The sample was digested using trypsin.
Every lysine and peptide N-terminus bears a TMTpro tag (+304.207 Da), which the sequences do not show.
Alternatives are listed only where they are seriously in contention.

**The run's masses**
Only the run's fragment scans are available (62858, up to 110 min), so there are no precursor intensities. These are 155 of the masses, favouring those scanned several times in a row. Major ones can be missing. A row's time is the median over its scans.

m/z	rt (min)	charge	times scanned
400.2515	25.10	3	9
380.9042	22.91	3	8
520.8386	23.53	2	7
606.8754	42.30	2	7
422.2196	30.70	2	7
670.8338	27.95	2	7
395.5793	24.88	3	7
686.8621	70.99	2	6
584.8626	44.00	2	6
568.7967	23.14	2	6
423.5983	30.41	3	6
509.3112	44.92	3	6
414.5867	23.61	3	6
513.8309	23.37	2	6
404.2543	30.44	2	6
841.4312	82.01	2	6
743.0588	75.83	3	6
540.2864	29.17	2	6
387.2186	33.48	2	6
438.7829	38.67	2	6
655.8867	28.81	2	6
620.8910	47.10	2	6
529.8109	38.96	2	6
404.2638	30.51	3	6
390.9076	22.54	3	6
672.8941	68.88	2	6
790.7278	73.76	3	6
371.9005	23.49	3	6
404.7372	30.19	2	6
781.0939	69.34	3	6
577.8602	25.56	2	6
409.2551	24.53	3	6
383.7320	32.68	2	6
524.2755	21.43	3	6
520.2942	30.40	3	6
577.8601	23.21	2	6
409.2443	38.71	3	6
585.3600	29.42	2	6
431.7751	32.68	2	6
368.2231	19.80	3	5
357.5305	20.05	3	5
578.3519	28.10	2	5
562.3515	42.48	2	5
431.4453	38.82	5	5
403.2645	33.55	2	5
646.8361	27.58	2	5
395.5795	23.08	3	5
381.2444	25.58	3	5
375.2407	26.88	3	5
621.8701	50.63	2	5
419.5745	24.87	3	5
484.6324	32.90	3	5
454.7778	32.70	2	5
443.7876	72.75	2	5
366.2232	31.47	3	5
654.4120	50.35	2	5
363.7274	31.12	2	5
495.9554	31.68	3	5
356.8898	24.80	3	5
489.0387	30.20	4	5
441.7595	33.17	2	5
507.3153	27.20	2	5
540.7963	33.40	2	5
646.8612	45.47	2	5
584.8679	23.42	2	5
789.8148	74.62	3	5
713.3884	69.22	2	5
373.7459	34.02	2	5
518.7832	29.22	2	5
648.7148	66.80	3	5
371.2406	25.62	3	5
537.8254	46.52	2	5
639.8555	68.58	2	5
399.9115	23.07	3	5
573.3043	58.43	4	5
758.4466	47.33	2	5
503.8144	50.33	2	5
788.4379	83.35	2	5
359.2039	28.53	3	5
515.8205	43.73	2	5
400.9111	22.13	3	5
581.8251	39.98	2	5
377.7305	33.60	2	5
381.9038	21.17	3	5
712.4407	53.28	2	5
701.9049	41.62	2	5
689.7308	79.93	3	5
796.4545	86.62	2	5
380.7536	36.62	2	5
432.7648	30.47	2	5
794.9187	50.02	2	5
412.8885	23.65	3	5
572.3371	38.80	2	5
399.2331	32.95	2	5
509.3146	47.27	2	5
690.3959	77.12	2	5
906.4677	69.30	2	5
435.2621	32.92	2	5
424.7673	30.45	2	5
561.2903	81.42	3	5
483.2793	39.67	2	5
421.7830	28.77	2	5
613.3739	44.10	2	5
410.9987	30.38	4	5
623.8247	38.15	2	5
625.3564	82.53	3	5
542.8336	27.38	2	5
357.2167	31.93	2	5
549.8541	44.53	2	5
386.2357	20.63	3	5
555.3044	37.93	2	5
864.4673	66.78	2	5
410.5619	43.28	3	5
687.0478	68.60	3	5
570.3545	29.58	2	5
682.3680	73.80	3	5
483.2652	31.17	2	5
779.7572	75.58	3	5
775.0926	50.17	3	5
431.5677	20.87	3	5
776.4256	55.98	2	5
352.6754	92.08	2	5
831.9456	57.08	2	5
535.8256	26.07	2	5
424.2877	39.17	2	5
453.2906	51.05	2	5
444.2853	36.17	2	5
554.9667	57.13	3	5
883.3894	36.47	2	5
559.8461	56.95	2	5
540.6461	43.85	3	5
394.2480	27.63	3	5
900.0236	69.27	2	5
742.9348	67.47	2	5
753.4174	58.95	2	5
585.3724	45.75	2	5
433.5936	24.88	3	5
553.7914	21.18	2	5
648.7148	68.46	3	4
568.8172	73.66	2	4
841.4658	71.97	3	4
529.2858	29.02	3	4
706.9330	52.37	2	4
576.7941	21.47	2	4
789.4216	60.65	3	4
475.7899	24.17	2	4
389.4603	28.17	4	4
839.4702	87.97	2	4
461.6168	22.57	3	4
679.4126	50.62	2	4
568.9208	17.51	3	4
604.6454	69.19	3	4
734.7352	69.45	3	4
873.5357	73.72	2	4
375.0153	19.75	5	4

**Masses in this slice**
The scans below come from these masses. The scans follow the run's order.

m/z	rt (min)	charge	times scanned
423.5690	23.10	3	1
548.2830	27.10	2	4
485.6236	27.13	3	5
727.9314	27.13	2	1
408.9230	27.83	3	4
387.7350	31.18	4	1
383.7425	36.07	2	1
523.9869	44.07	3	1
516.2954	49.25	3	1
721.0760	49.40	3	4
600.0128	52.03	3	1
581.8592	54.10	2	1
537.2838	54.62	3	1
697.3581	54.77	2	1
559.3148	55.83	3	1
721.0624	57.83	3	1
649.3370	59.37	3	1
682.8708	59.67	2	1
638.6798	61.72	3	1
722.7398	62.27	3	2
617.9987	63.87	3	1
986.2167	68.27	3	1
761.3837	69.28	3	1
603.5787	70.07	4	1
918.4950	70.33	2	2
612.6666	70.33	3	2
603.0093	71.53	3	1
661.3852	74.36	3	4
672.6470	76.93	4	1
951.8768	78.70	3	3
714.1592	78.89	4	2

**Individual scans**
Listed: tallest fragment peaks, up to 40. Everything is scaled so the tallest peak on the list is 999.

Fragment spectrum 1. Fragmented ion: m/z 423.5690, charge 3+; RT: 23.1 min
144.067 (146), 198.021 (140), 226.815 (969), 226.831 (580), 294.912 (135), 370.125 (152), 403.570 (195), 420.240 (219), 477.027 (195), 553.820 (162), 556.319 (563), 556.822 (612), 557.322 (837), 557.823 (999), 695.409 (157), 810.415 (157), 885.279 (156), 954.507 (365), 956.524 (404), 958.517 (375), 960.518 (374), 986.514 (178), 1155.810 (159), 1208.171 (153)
Likeliest peptide: no confident match

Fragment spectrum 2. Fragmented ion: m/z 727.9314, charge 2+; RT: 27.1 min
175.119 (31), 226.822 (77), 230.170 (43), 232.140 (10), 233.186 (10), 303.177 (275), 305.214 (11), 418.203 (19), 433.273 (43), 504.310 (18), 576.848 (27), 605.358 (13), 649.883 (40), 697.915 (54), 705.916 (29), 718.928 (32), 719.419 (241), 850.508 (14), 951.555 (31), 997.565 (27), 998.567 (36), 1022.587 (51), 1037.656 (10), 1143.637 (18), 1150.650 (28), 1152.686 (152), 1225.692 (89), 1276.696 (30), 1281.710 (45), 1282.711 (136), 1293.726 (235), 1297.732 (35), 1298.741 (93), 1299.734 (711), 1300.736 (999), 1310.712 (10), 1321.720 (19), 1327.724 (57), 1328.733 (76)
Likeliest peptide: QATKDAGR
Match probability: 99%
What each peak is:
* 175.119 = y1+
* 232.140 = y2+
* 303.177 = y3+
* 418.203 = y4+
* 850.508 = y5+
* 951.555 = y6+
* 1022.587 = y7+
* 433.273 = b1+
* 504.310 = b2+
* 605.358 = b3+
* 1037.656 = b4+
* 1152.686 = b5+
* 576.848 = b5++
* 718.928 = prec-H2O++
* 719.419 = prec-NH3++
* 305.214 = cleaved tag

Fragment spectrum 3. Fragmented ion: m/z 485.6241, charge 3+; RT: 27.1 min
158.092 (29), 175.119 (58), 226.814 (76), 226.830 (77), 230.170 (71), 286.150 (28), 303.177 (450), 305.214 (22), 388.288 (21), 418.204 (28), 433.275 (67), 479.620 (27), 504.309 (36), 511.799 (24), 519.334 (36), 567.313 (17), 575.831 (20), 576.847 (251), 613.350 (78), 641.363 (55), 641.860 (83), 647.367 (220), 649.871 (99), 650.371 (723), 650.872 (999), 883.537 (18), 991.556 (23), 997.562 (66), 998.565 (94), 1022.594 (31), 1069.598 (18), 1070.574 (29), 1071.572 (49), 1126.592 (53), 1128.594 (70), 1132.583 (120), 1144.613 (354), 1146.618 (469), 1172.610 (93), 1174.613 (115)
Same neutral mass as scan 2, in a different charge state and at about the same time. Shared peaks include that scan's b1+, b2+, b5++, y1+, y3+, y4+ and y7+.
Likeliest peptide: QATKDAGR
Match probability: 99%
What each peak is:
* 175.119 = y1+
* 303.177 = y3+
* 418.204 = y4+
* 1022.594 = y7+
* 511.799 = y7++
* 433.275 = b1+
* 504.309 = b2+
* 519.334 = b4++
* 576.847 = b5++
* 158.092 = y1-NH3+
* 286.150 = y3-NH3+
* 479.620 = prec-H2O+++
* 305.214 = cleaved tag

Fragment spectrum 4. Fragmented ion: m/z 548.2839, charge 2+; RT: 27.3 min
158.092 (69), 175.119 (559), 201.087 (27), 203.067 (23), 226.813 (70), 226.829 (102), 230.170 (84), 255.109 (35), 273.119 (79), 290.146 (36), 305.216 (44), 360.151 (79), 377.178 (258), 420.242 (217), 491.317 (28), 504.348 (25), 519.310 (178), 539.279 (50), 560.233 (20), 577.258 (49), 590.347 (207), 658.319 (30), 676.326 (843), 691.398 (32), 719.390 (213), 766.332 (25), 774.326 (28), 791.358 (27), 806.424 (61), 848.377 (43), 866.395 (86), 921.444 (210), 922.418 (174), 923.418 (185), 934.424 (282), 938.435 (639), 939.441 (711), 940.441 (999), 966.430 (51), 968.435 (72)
Likeliest peptide: DVAESDR
Match probability: 99%
What each peak is:
* 175.119 = y1+
* 290.146 = y2+
* 377.178 = y3+
* 577.258 = y5+
* 676.326 = y6+
* 420.242 = b1+
* 519.310 = b2+
* 590.347 = b3+
* 719.390 = b4+
* 806.424 = b5+
* 921.444 = b6+
* 158.092 = y1-NH3+
* 273.119 = y2-NH3+
* 360.151 = y3-NH3+
* 560.233 = y5-NH3+
* 658.319 = y6-H2O+
* 491.317 = a2+
* 691.398 = a4+
* 539.279 = prec-H2O++
* 201.087 = int AE
* 203.067 = int SD
* 305.216 = cleaved tag

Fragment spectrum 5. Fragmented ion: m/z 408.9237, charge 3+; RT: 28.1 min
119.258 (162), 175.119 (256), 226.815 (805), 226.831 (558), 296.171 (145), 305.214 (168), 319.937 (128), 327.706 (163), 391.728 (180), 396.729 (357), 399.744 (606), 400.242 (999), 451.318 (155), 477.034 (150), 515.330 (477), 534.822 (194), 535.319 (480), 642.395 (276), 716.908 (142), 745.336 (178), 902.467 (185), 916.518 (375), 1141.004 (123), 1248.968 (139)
Likeliest peptide: no confident match

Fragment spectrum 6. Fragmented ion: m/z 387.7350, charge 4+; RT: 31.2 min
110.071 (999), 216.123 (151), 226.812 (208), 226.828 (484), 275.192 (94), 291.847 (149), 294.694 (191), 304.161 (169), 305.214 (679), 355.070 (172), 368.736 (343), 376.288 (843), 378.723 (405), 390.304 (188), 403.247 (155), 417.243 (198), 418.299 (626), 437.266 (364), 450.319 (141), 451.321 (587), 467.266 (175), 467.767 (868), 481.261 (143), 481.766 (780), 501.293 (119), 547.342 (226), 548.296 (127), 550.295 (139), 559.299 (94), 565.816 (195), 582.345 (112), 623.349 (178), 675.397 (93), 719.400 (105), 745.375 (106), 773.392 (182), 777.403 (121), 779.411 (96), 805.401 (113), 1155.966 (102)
Likeliest peptide: LEQHKER
Match probability: 80%
Also possible: other (prob. 20%)
What each peak is:
* 304.161 = y2+
* 368.736 = y3++
* 437.266 = y4++
* 291.847 = y4+++
* 501.293 = y5++
* 565.816 = y6++
* 418.299 = b1+
* 547.342 = b2+
* 675.397 = b3+
* 390.304 = a1+
* 110.071 = imm. H
* 305.214 = cleaved tag

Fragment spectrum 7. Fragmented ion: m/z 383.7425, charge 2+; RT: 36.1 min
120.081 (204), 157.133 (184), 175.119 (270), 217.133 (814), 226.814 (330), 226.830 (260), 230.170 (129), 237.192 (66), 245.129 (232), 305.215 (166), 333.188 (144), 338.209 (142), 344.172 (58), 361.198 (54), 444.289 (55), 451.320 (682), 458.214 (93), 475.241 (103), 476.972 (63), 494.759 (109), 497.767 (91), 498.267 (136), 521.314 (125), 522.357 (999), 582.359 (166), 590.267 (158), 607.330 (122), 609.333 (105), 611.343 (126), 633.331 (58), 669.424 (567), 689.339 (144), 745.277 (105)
Likeliest peptide: not identified

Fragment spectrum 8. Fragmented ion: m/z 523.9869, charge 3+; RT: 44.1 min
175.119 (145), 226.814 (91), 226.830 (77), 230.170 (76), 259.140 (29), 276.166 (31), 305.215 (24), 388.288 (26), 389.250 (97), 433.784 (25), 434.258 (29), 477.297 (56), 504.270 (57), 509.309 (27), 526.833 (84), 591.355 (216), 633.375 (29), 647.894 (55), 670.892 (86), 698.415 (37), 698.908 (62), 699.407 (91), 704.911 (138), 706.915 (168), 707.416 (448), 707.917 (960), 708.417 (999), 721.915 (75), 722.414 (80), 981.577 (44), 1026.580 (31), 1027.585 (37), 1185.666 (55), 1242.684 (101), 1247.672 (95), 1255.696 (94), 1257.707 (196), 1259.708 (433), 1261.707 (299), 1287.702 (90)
Likeliest peptide: EKSVELTR
Match probability: 90%
What each peak is:
* 175.119 = y1+
* 276.166 = y2+
* 389.250 = y3+
* 434.258 = b1+
* 433.784 = b2++
* 477.297 = b3++
* 526.833 = b4++
* 591.355 = b5++
* 647.894 = b6++
* 698.415 = b7++
* 259.140 = y2-NH3+
* 305.215 = cleaved tag

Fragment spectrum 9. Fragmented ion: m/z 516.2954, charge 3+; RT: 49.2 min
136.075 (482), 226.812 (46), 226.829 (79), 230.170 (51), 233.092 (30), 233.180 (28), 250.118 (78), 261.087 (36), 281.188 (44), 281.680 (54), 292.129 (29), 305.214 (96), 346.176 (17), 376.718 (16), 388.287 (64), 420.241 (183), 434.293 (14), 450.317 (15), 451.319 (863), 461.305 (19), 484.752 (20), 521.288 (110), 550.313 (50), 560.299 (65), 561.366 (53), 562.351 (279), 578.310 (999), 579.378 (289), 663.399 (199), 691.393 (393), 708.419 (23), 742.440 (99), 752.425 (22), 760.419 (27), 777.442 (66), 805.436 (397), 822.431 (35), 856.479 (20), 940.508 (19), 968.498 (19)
Likeliest peptide: DTGLNYQK
Match probability: 99%
What each peak is:
* 451.319 = y1+
* 579.378 = y2+
* 742.440 = y3+
* 856.479 = y4+
* 420.241 = b1+
* 521.288 = b2+
* 578.310 = b3+
* 691.393 = b4+
* 805.436 = b5+
* 968.498 = b6+
* 434.293 = y1-NH3+
* 561.366 = y2-H2O+
* 562.351 = y2-NH3+
* 281.680 = y2-NH3++
* 560.299 = b3-H2O+
* 550.313 = a3+
* 663.399 = a4+
* 777.442 = a5+
* 940.508 = a6+
* 292.129 = int YQ
* 136.075 = imm. Y
* 305.214 = cleaved tag

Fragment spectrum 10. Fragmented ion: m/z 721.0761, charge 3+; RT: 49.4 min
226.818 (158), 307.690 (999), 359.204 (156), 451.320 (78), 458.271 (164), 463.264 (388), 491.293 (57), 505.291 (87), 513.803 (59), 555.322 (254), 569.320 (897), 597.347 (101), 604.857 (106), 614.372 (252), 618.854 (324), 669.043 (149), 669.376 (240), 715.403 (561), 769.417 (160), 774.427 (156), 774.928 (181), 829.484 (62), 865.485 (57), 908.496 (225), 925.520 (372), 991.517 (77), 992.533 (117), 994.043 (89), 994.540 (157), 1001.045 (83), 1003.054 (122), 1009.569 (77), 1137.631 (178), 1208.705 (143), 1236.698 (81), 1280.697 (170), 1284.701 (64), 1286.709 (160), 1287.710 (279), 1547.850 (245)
Likeliest peptide: RVGGATYQVPVDVRPSR
Match probability: 90%
What each peak is:
* 359.204 = y3+
* 614.372 = y5+
* 307.690 = y5++
* 925.520 = y8+
* 463.264 = y8++
* 1009.569 = b7+
* 505.291 = b7++
* 1137.631 = b8+
* 569.320 = b8++
* 1236.698 = b9+
* 618.854 = b9++
* 1547.850 = b12+
* 774.427 = b12++
* 597.347 = y5-NH3+
* 908.496 = y8-NH3+
* 829.484 = b6-NH3+
* 1208.705 = a9+
* 715.403 = prec-NH3+++
* 774.928 = b12++ isotope

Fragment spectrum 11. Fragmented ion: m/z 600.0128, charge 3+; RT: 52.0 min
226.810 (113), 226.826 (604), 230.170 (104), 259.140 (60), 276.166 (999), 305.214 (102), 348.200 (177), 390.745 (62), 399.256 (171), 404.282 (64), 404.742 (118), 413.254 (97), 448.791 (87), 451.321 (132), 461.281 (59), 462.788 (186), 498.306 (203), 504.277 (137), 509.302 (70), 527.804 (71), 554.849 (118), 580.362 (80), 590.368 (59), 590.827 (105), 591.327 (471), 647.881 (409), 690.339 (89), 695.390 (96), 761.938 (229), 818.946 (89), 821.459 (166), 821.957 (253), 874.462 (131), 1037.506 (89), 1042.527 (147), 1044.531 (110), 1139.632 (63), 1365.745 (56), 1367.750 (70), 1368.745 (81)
Likeliest peptide: RHNIVAIADIDTR
Match probability: 99%
What each peak is:
* 276.166 = y2+
* 504.277 = y4+
* 690.339 = y6+
* 874.462 = y8+
* 413.254 = b4++
* 462.788 = b5++
* 498.306 = b6++
* 554.849 = b7++
* 590.368 = b8++
* 647.881 = b9++
* 761.938 = b11++
* 259.140 = y2-NH3+
* 580.362 = b2-H2O+
* 695.390 = b3-NH3+
* 348.200 = b3-NH3++
* 404.742 = b4-NH3++
* 305.214 = cleaved tag

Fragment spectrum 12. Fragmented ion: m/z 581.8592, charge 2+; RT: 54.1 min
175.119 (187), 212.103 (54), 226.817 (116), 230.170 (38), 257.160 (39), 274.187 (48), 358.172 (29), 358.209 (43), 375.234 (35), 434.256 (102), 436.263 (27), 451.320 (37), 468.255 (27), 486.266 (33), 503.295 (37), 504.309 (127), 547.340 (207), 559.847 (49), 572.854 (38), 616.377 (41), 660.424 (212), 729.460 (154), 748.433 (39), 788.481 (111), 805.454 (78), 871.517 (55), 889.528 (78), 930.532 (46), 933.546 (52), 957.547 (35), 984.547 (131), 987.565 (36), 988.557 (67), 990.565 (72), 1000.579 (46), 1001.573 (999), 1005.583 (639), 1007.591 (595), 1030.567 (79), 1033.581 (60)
Likeliest peptide: ELIQTVR
Match probability: 99%
What each peak is:
* 175.119 = y1+
* 274.187 = y2+
* 375.234 = y3+
* 503.295 = y4+
* 616.377 = y5+
* 729.460 = y6+
* 434.256 = b1+
* 547.340 = b2+
* 660.424 = b3+
* 788.481 = b4+
* 889.528 = b5+
* 257.160 = y2-NH3+
* 358.209 = y3-NH3+
* 486.266 = y4-NH3+
* 871.517 = b5-H2O+
* 572.854 = prec-H2O++

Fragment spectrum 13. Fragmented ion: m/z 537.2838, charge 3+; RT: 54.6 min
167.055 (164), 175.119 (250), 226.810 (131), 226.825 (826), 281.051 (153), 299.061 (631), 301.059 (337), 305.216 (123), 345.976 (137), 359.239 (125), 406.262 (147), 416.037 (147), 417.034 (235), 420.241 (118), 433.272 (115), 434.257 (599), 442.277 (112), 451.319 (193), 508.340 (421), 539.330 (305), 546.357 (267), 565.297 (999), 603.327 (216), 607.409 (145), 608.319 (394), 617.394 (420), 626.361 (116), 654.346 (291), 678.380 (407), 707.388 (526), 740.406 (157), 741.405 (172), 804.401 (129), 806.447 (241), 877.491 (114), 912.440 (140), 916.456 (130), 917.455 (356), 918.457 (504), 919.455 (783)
Likeliest peptide: EMLQNSPM(+15.99)ALR
Match probability: 99%
What each peak is:
* 175.119 = y1+
* 359.239 = y3+
* 603.327 = y5+
* 804.401 = y7+
* 434.257 = b1+
* 565.297 = b2+
* 678.380 = b3+
* 806.447 = b4+
* 442.277 = y4-CH4SO+
* 539.330 = y5-CH4SO+
* 626.361 = y6-CH4SO+
* 740.406 = y7-CH4SO+
* 406.262 = a1+
* 305.216 = cleaved tag

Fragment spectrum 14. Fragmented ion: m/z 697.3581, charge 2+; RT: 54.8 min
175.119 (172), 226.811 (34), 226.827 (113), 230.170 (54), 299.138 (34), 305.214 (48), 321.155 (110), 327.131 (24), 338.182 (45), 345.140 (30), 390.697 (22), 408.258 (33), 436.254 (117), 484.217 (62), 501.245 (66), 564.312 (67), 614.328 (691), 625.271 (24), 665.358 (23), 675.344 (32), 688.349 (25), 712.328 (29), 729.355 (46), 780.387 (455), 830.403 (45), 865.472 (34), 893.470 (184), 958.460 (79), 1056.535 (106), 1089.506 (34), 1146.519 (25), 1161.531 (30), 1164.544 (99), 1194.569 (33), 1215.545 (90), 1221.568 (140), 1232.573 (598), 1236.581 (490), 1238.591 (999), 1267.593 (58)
Likeliest peptide: MQTDIYYR
Match probability: 99%
What each peak is:
* 175.119 = y1+
* 338.182 = y2+
* 501.245 = y3+
* 614.328 = y4+
* 729.355 = y5+
* 830.403 = y6+
* 958.460 = y7+
* 436.254 = b1+
* 564.312 = b2+
* 665.358 = b3+
* 780.387 = b4+
* 893.470 = b5+
* 1056.535 = b6+
* 321.155 = y2-NH3+
* 484.217 = y3-NH3+
* 712.328 = y5-NH3+
* 408.258 = a1+
* 865.472 = a5+
* 688.349 = prec-H2O++
* 299.138 = int YY-CO
* 327.131 = int YY
* 345.140 = int QTD
* 305.214 = cleaved tag

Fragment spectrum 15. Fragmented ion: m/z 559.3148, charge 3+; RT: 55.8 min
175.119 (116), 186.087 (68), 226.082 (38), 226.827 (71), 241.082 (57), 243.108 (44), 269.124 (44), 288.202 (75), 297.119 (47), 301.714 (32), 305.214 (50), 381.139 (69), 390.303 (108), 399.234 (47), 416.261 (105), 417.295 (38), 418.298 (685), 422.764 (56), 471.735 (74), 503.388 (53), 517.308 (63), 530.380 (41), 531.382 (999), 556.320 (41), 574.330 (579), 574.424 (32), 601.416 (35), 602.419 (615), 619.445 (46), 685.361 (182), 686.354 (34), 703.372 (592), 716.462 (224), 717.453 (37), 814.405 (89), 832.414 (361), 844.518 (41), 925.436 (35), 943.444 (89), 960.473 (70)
Likeliest peptide: LLANQEEGTQIR
Match probability: 99%
What each peak is:
* 175.119 = y1+
* 288.202 = y2+
* 416.261 = y3+
* 517.308 = y4+
* 574.330 = y5+
* 703.372 = y6+
* 832.414 = y7+
* 960.473 = y8+
* 418.298 = b1+
* 531.382 = b2+
* 602.419 = b3+
* 716.462 = b4+
* 844.518 = b5+
* 399.234 = y3-NH3+
* 556.320 = y5-H2O+
* 685.361 = y6-H2O+
* 814.405 = y7-H2O+
* 943.444 = y8-NH3+
* 471.735 = y8-H2O++
* 390.303 = a1+
* 503.388 = a2+
* 574.424 = a3+
* 186.087 = int AN
* 243.108 = int NQ
* 305.214 = cleaved tag

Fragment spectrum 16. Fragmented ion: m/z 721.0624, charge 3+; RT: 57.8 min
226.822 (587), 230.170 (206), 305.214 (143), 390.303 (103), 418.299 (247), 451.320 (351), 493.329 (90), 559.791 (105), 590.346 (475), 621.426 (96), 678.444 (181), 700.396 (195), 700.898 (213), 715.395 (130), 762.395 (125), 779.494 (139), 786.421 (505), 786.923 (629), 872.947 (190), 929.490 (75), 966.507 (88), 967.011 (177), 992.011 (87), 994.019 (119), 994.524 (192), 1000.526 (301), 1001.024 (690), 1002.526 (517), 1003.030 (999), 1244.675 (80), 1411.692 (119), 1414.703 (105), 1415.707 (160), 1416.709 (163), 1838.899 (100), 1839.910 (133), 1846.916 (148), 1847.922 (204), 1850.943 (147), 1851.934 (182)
Likeliest peptide: no peptide assigned

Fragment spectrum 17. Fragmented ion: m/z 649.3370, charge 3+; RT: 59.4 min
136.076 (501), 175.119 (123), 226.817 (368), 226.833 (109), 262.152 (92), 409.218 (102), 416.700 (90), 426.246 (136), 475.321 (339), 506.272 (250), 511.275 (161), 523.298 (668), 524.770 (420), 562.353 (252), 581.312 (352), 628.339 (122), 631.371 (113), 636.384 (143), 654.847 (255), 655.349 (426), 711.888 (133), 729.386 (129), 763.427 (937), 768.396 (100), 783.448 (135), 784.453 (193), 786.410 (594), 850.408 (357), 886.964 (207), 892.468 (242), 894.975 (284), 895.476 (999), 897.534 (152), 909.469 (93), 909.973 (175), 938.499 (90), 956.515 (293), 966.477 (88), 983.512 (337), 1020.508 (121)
Likeliest peptide: GLSSNYGLGTQEM(+15.99)LR
Match probability: 99%
What each peak is:
* 175.119 = y1+
* 850.408 = y7+
* 1020.508 = y9+
* 475.321 = b2+
* 562.353 = b3+
* 763.427 = b5+
* 983.512 = b7+
* 628.339 = y5-CH4SO+
* 729.386 = y6-CH4SO+
* 786.410 = y7-CH4SO+
* 416.700 = y7-H2O++
* 956.515 = y9-CH4SO+
* 631.371 = b4-H2O+
* 909.469 = b6-NH3+
* 966.477 = b7-NH3+
* 136.076 = imm. Y
Apparently also in the isolation window: RNETNELFIPPGPR, 3+, precursor 648.69. Ions: y4+ 426.246, y5+ 523.298, y6+ 636.384, y7+ 783.448

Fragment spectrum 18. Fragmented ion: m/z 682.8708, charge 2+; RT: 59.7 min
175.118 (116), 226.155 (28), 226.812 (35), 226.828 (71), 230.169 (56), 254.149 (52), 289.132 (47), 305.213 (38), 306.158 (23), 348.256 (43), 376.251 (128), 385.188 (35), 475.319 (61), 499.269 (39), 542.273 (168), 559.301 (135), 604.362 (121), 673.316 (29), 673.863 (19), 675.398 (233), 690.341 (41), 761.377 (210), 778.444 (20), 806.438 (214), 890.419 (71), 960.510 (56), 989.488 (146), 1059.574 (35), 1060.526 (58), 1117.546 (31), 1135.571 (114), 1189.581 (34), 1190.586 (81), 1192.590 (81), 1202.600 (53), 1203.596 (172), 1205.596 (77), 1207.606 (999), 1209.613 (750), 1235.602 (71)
Likeliest peptide: AVEAMPGVMR
Match probability: 99%
What each peak is:
* 175.118 = y1+
* 306.158 = y2+
* 559.301 = y5+
* 690.341 = y6+
* 761.377 = y7+
* 890.419 = y8+
* 989.488 = y9+
* 376.251 = b1+
* 475.319 = b2+
* 604.362 = b3+
* 675.398 = b4+
* 806.438 = b5+
* 960.510 = b7+
* 1059.574 = b8+
* 289.132 = y2-NH3+
* 542.273 = y5-NH3+
* 673.316 = y6-NH3+
* 348.256 = a1+
* 778.444 = a5+
* 673.863 = prec-H2O++
* 254.149 = int PGV
* 385.188 = int MPGV
* 305.213 = cleaved tag

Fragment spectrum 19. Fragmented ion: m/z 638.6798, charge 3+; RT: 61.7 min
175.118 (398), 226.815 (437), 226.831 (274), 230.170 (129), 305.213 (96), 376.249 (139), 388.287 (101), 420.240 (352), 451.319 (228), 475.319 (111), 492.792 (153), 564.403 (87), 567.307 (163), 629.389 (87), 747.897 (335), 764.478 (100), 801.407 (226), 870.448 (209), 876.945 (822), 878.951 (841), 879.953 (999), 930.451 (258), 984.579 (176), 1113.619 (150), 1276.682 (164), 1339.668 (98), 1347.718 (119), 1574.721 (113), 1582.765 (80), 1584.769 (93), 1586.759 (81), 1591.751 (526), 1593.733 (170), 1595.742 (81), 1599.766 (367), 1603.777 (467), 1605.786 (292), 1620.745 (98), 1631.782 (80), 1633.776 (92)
Likeliest peptide: DFAYEYVKDR
Match probability: 99%
What each peak is:
* 175.118 = y1+
* 984.579 = y5+
* 492.792 = y5++
* 1113.619 = y6+
* 1276.682 = y7+
* 1347.718 = y8+
* 747.897 = y9++
* 420.240 = b1+
* 567.307 = b2+
* 801.407 = b4+
* 930.451 = b5+
* 305.213 = cleaved tag

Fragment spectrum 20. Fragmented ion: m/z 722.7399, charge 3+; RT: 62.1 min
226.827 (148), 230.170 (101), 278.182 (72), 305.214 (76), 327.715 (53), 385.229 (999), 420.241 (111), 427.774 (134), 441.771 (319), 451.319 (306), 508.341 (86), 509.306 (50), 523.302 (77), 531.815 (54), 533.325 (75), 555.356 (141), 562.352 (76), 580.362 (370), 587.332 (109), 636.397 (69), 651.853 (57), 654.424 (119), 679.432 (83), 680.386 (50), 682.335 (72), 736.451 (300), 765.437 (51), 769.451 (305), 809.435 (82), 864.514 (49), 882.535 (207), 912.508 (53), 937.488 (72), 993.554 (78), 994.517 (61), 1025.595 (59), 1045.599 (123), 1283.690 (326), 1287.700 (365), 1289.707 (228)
Likeliest peptide: HLVDLYQQ(+0.98)QGVEK
Match probability: 98%
What each peak is:
* 451.319 = y1+
* 580.362 = y2+
* 679.432 = y3+
* 736.451 = y4+
* 864.514 = y5+
* 993.554 = y6+
* 555.356 = b2+
* 278.182 = b2++
* 654.424 = b3+
* 327.715 = b3++
* 769.451 = b4+
* 385.229 = b4++
* 882.535 = b5+
* 441.771 = b5++
* 1045.599 = b6+
* 523.302 = b6++
* 587.332 = b7++
* 651.853 = b8++
* 562.352 = y2-H2O+
* 305.214 = cleaved tag

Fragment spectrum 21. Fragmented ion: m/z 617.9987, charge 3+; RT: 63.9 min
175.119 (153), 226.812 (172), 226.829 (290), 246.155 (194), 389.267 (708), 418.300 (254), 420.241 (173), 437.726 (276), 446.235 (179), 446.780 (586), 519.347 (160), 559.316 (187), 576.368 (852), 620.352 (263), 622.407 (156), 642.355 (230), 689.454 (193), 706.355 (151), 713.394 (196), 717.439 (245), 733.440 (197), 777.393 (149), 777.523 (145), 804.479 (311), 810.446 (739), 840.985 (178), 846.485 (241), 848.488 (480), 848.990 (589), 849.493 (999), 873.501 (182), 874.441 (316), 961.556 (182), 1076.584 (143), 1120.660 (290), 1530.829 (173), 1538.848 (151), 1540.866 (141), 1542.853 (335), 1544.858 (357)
Likeliest peptide: ITGIDSSPAM(+15.99)IAEAR
Match probability: 99%
What each peak is:
* 175.119 = y1+
* 246.155 = y2+
* 446.235 = y4+
* 559.316 = y5+
* 706.355 = y6+
* 777.393 = y7+
* 874.441 = y8+
* 437.726 = y8++
* 418.300 = b1+
* 519.347 = b2+
* 576.368 = b3+
* 689.454 = b4+
* 804.479 = b5+
* 642.355 = y6-CH4SO+
* 713.394 = y7-CH4SO+
* 810.446 = y8-CH4SO+
* 873.501 = b6-H2O+
Apparently also in the isolation window: DVTIIDDGKLR, 3+, precursor 618.37. Ions: b4+ 733.440, y4+ 777.523, b6+ 961.556, b7+ 1076.584, y7+ 1120.660

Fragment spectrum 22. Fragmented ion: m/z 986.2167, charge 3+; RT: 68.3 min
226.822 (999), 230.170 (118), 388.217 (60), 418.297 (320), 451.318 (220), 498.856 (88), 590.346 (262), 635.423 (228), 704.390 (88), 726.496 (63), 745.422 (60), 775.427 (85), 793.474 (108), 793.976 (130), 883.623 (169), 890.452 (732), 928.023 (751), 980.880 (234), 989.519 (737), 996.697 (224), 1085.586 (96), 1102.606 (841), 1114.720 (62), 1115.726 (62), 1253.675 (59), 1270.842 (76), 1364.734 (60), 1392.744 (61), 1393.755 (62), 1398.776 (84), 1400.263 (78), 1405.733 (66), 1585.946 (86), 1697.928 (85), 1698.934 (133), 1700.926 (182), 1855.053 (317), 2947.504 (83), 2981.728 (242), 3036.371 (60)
Likeliest peptide: LGDNADVIPGDSNDSSVLKK
Match probability: 99%
What each peak is:
* 451.318 = y1+
* 883.623 = y2+
* 996.697 = y3+
* 498.856 = y3++
* 635.423 = y6++
* 1585.946 = y9+
* 793.474 = y9++
* 1855.053 = y12+
* 928.023 = y12++
* 418.297 = b1+
* 590.346 = b3+
* 704.390 = b4+
* 775.427 = b5+
* 890.452 = b6+
* 989.519 = b7+
* 1102.606 = b8+
* 1253.675 = b19++
* 1085.586 = b8-NH3+
* 793.976 = y9++ isotope

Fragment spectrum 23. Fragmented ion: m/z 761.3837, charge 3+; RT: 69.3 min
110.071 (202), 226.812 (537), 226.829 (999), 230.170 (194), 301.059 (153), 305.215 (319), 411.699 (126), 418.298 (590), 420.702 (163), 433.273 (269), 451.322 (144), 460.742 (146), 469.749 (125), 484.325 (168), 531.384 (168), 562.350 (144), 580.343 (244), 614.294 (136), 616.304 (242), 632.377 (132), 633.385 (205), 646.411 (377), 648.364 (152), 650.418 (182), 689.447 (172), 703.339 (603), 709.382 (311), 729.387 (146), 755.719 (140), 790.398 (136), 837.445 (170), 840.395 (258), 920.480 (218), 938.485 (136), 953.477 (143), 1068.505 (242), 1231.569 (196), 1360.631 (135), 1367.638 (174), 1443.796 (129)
Likeliest peptide: GAFEQTLYDLHSGASPER
Match probability: 99%
What each peak is:
* 616.304 = y6+
* 703.339 = y7+
* 840.395 = y8+
* 420.702 = y8++
* 953.477 = y9+
* 1068.505 = y10+
* 1231.569 = y11+
* 433.273 = b2+
* 580.343 = b3+
* 709.382 = b4+
* 837.445 = b5+
* 938.485 = b6+
* 790.398 = b11++
* 411.699 = y8-H2O++
* 920.480 = b6-H2O+
* 755.719 = prec-NH3+++
* 110.071 = imm. H
* 305.215 = cleaved tag

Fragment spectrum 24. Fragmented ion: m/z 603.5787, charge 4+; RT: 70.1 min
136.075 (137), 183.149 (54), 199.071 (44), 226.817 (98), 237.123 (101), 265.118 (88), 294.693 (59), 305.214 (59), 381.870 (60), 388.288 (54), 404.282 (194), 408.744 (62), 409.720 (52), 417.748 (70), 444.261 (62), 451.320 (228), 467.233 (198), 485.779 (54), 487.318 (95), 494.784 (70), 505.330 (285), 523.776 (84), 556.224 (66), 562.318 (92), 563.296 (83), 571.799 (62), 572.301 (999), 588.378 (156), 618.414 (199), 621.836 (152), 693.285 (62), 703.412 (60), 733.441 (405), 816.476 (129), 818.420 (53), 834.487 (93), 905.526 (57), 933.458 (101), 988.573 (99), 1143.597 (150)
Likeliest peptide: VTLDTATYVPIDDDHK
Match probability: 99%
What each peak is:
* 451.320 = y1+
* 588.378 = y2+
* 294.693 = y2++
* 703.412 = y3+
* 409.720 = y4++
* 933.458 = y5+
* 467.233 = y5++
* 523.776 = y6++
* 1143.597 = y7+
* 572.301 = y7++
* 381.870 = y7+++
* 621.836 = y8++
* 404.282 = b1+
* 505.330 = b2+
* 618.414 = b3+
* 733.441 = b4+
* 834.487 = b5+
* 905.526 = b6+
* 563.296 = y7-H2O++
* 487.318 = b2-H2O+
* 816.476 = b5-H2O+
* 237.123 = int TY-CO
* 265.118 = int TY
* 556.224 = int PIDDD
* 693.285 = int PIDDDH
* 136.075 = imm. Y
* 305.214 = cleaved tag

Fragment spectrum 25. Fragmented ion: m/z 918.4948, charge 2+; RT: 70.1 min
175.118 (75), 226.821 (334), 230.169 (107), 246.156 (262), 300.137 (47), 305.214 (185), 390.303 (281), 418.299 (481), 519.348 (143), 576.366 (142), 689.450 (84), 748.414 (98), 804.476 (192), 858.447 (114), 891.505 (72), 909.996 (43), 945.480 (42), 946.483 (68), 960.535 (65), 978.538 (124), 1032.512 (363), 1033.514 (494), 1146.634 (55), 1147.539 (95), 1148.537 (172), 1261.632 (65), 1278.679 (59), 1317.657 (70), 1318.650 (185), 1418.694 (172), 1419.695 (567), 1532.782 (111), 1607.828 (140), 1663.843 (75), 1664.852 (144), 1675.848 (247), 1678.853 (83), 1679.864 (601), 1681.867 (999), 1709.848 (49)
Compared with scan 21, the neutral mass is about 16.00 Da lighter. Shared peaks include that scan's b1+, b2+, b3+, b4+, b5+, y1+ and y2+. Shifted by that mass: that scan's y8+ to 858.447.
Likeliest peptide: ITGIDSSPAMIAEAR
Match probability: 99%
What each peak is:
* 175.118 = y1+
* 246.156 = y2+
* 858.447 = y8+
* 945.480 = y9+
* 1032.512 = y10+
* 1147.539 = y11+
* 1418.694 = y14+
* 418.299 = b1+
* 519.348 = b2+
* 576.366 = b3+
* 689.450 = b4+
* 804.476 = b5+
* 891.505 = b6+
* 978.538 = b7+
* 1146.634 = b9+
* 960.535 = b7-H2O+
* 390.303 = a1+
* 300.137 = int PAM
* 305.214 = cleaved tag

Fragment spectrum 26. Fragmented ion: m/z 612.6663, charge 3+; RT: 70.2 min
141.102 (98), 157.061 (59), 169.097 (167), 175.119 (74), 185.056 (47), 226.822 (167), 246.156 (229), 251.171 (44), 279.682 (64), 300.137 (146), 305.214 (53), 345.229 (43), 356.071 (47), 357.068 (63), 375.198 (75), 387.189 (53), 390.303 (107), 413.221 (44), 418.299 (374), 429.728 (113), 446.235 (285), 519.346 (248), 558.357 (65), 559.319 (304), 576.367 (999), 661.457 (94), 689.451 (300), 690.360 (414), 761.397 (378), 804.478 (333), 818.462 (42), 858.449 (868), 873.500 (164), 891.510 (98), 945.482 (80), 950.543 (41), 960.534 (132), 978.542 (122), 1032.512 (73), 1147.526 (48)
Same neutral mass as scan 25, at another charge and at about the same time. Shared peaks include scan 25's b5+, b6+, b7+, y1+, y2+, y8+, y9+ and y10+.
Likeliest peptide: ITGIDSSPAMIAEAR
Match probability: 99%
What each peak is:
* 175.119 = y1+
* 246.156 = y2+
* 375.198 = y3+
* 446.235 = y4+
* 559.319 = y5+
* 690.360 = y6+
* 761.397 = y7+
* 858.449 = y8+
* 429.728 = y8++
* 945.482 = y9+
* 1032.512 = y10+
* 418.299 = b1+
* 519.346 = b2+
* 576.367 = b3+
* 689.451 = b4+
* 804.478 = b5+
* 891.510 = b6+
* 978.542 = b7+
* 558.357 = b3-H2O+
* 873.500 = b6-H2O+
* 960.534 = b7-H2O+
* 390.303 = a1+
* 661.457 = a4+
* 950.543 = a7+
* 141.102 = int PA-CO
* 169.097 = int PA
* 300.137 = int PAM
* 387.189 = int TGID
* 413.221 = int PAMI
* 305.214 = cleaved tag

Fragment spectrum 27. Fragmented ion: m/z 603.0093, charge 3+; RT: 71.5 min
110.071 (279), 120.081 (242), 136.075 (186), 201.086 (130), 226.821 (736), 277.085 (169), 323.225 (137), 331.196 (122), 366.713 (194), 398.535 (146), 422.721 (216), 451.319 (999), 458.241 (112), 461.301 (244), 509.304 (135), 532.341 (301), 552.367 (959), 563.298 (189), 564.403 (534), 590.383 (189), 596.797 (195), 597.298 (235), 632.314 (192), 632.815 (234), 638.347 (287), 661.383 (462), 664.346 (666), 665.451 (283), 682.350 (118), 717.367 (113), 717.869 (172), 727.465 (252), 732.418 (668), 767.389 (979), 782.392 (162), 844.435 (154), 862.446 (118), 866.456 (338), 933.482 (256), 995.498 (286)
Likeliest peptide: Q(+0.98)ETPTAFYIK
Match probability: 98%
What each peak is:
* 451.319 = y1+
* 564.403 = y2+
* 727.465 = y3+
* 563.298 = b2+
* 664.346 = b3+
* 862.446 = b5+
* 933.482 = b6+
* 844.435 = b5-H2O+
* 120.081 = imm. F
* 136.075 = imm. Y

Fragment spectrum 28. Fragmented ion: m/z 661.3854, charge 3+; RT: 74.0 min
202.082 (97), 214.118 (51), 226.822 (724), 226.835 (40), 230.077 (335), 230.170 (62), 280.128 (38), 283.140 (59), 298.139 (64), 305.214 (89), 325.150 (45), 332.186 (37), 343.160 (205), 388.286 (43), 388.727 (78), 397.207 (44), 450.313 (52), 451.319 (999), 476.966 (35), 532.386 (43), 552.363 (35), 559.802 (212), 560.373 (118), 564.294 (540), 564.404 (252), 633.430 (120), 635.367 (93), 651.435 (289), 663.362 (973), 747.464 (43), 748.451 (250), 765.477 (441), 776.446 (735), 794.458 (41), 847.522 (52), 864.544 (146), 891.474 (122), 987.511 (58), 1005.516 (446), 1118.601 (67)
Likeliest peptide: SGDVLN(+0.98)NIVNSIK
Match probability: 98%
What each peak is:
* 451.319 = y1+
* 564.404 = y2+
* 651.435 = y3+
* 765.477 = y4+
* 864.544 = y5+
* 564.294 = b3+
* 663.362 = b4+
* 776.446 = b5+
* 891.474 = b6+
* 1005.516 = b7+
* 1118.601 = b8+
* 633.430 = y3-H2O+
* 747.464 = y4-H2O+
* 748.451 = y4-NH3+
* 847.522 = y5-NH3+
* 987.511 = b7-H2O+
* 635.367 = a4+
* 202.082 = int NS
* 214.118 = int VN
* 230.077 = int N(+0.98)N
* 343.160 = int LN(+0.98)N
* 305.214 = cleaved tag

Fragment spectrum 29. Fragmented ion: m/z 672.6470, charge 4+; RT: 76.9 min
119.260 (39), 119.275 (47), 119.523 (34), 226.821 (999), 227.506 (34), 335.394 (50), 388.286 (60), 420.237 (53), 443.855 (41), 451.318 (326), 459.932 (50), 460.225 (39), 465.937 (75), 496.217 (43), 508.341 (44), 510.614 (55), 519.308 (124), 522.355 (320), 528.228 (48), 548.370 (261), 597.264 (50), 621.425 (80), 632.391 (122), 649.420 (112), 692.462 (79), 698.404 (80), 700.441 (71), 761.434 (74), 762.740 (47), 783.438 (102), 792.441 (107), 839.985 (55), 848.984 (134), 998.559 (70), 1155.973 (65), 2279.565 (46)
Likeliest peptide: DVIESDKSTLLGEAVAK
Match probability: 99%
What each peak is:
* 451.318 = y1+
* 522.355 = y2+
* 621.425 = y3+
* 692.462 = y4+
* 420.237 = b1+
* 519.308 = b2+
* 632.391 = b3+
* 761.434 = b4+
* 698.404 = b7++
* 792.441 = b9++
* 848.984 = b10++
* 998.559 = b13++
* 783.438 = b9-H2O++
* 839.985 = b10-H2O++

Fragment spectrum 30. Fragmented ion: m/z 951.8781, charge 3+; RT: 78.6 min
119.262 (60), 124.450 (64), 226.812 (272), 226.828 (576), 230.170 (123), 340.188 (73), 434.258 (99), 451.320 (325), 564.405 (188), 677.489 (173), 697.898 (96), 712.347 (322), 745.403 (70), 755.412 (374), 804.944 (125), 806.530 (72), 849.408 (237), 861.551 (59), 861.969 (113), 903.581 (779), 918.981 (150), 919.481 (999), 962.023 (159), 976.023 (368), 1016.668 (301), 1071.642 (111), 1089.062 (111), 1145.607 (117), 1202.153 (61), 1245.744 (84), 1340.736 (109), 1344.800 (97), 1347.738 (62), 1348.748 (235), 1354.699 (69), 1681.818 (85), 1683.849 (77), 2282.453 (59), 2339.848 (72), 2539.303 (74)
Likeliest peptide: EYDHIKDVNDLPELLK
Match probability: 99%
What each peak is:
* 451.320 = y1+
* 564.405 = y2+
* 677.489 = y3+
* 806.530 = y4+
* 903.581 = y5+
* 1016.668 = y6+
* 1245.744 = y8+
* 1344.800 = y9+
* 1071.642 = y13++
* 434.258 = b1+
* 712.347 = b3+
* 849.408 = b4+
* 697.898 = b6++
* 755.412 = b7++
* 804.944 = b8++
* 861.969 = b9++
* 919.481 = b10++
* 976.023 = b11++
* 1089.062 = b13++
* 1145.607 = b14++
* 1202.153 = b15++
* 340.188 = int LPE

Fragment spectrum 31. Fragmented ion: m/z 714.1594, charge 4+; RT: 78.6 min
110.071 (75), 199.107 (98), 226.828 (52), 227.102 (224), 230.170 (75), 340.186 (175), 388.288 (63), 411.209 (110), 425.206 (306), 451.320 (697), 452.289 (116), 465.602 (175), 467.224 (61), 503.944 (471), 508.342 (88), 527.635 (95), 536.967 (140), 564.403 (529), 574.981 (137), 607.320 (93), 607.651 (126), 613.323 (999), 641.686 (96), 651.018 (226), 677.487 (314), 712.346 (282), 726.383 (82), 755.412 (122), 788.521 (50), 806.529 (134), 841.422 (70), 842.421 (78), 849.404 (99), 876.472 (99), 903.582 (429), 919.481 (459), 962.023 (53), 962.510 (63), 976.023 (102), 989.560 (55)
The same neutral mass as scan 30, in a different charge state and at about the same time. Shared peaks include that scan's b7++, b10++, b11++, y1+, y2+, y3+, y4+ and y5+.
Likeliest peptide: EYDHIKDVNDLPELLK
Match probability: 99%
What each peak is:
* 451.320 = y1+
* 564.403 = y2+
* 677.487 = y3+
* 806.529 = y4+
* 903.582 = y5+
* 712.346 = b3+
* 849.404 = b4+
* 425.206 = b4++
* 465.602 = b6+++
* 755.412 = b7++
* 503.944 = b7+++
* 536.967 = b8+++
* 574.981 = b9+++
* 919.481 = b10++
* 613.323 = b10+++
* 976.023 = b11++
* 651.018 = b11+++
* 726.383 = b13+++
* 788.521 = y4-H2O+
* 199.107 = int PE-CO
* 227.102 = int PE
* 340.186 = int LPE
* 110.071 = imm. H

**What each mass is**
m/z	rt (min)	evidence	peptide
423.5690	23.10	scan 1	unknown
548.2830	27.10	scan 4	DVAESDR
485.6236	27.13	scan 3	QATKDAGR
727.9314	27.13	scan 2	QATKDAGR
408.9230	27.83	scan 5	unknown
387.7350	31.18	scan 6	LEQHKER (uncertain)
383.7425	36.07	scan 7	unknown
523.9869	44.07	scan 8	EKSVELTR
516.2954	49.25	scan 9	DTGLNYQK
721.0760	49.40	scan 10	RVGGATYQVPVDVRPSR
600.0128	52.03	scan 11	RHNIVAIADIDTR
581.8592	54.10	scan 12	ELIQTVR
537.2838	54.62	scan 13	EMLQNSPM(+15.99)ALR
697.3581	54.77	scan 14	MQTDIYYR
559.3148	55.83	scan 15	LLANQEEGTQIR
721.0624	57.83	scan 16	unknown
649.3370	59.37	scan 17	GLSSNYGLGTQEM(+15.99)LR
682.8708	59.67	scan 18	AVEAMPGVMR
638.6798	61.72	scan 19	DFAYEYVKDR
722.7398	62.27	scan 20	HLVDLYQQ(+0.98)QGVEK
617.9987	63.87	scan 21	ITGIDSSPAM(+15.99)IAEAR
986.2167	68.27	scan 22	LGDNADVIPGDSNDSSVLKK
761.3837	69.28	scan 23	GAFEQTLYDLHSGASPER
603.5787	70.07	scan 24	VTLDTATYVPIDDDHK
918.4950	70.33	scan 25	ITGIDSSPAMIAEAR
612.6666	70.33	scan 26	ITGIDSSPAMIAEAR
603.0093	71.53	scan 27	Q(+0.98)ETPTAFYIK
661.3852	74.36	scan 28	SGDVLN(+0.98)NIVNSIK
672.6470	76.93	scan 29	DVIESDKSTLLGEAVAK
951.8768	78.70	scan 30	EYDHIKDVNDLPELLK
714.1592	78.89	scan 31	EYDHIKDVNDLPELLK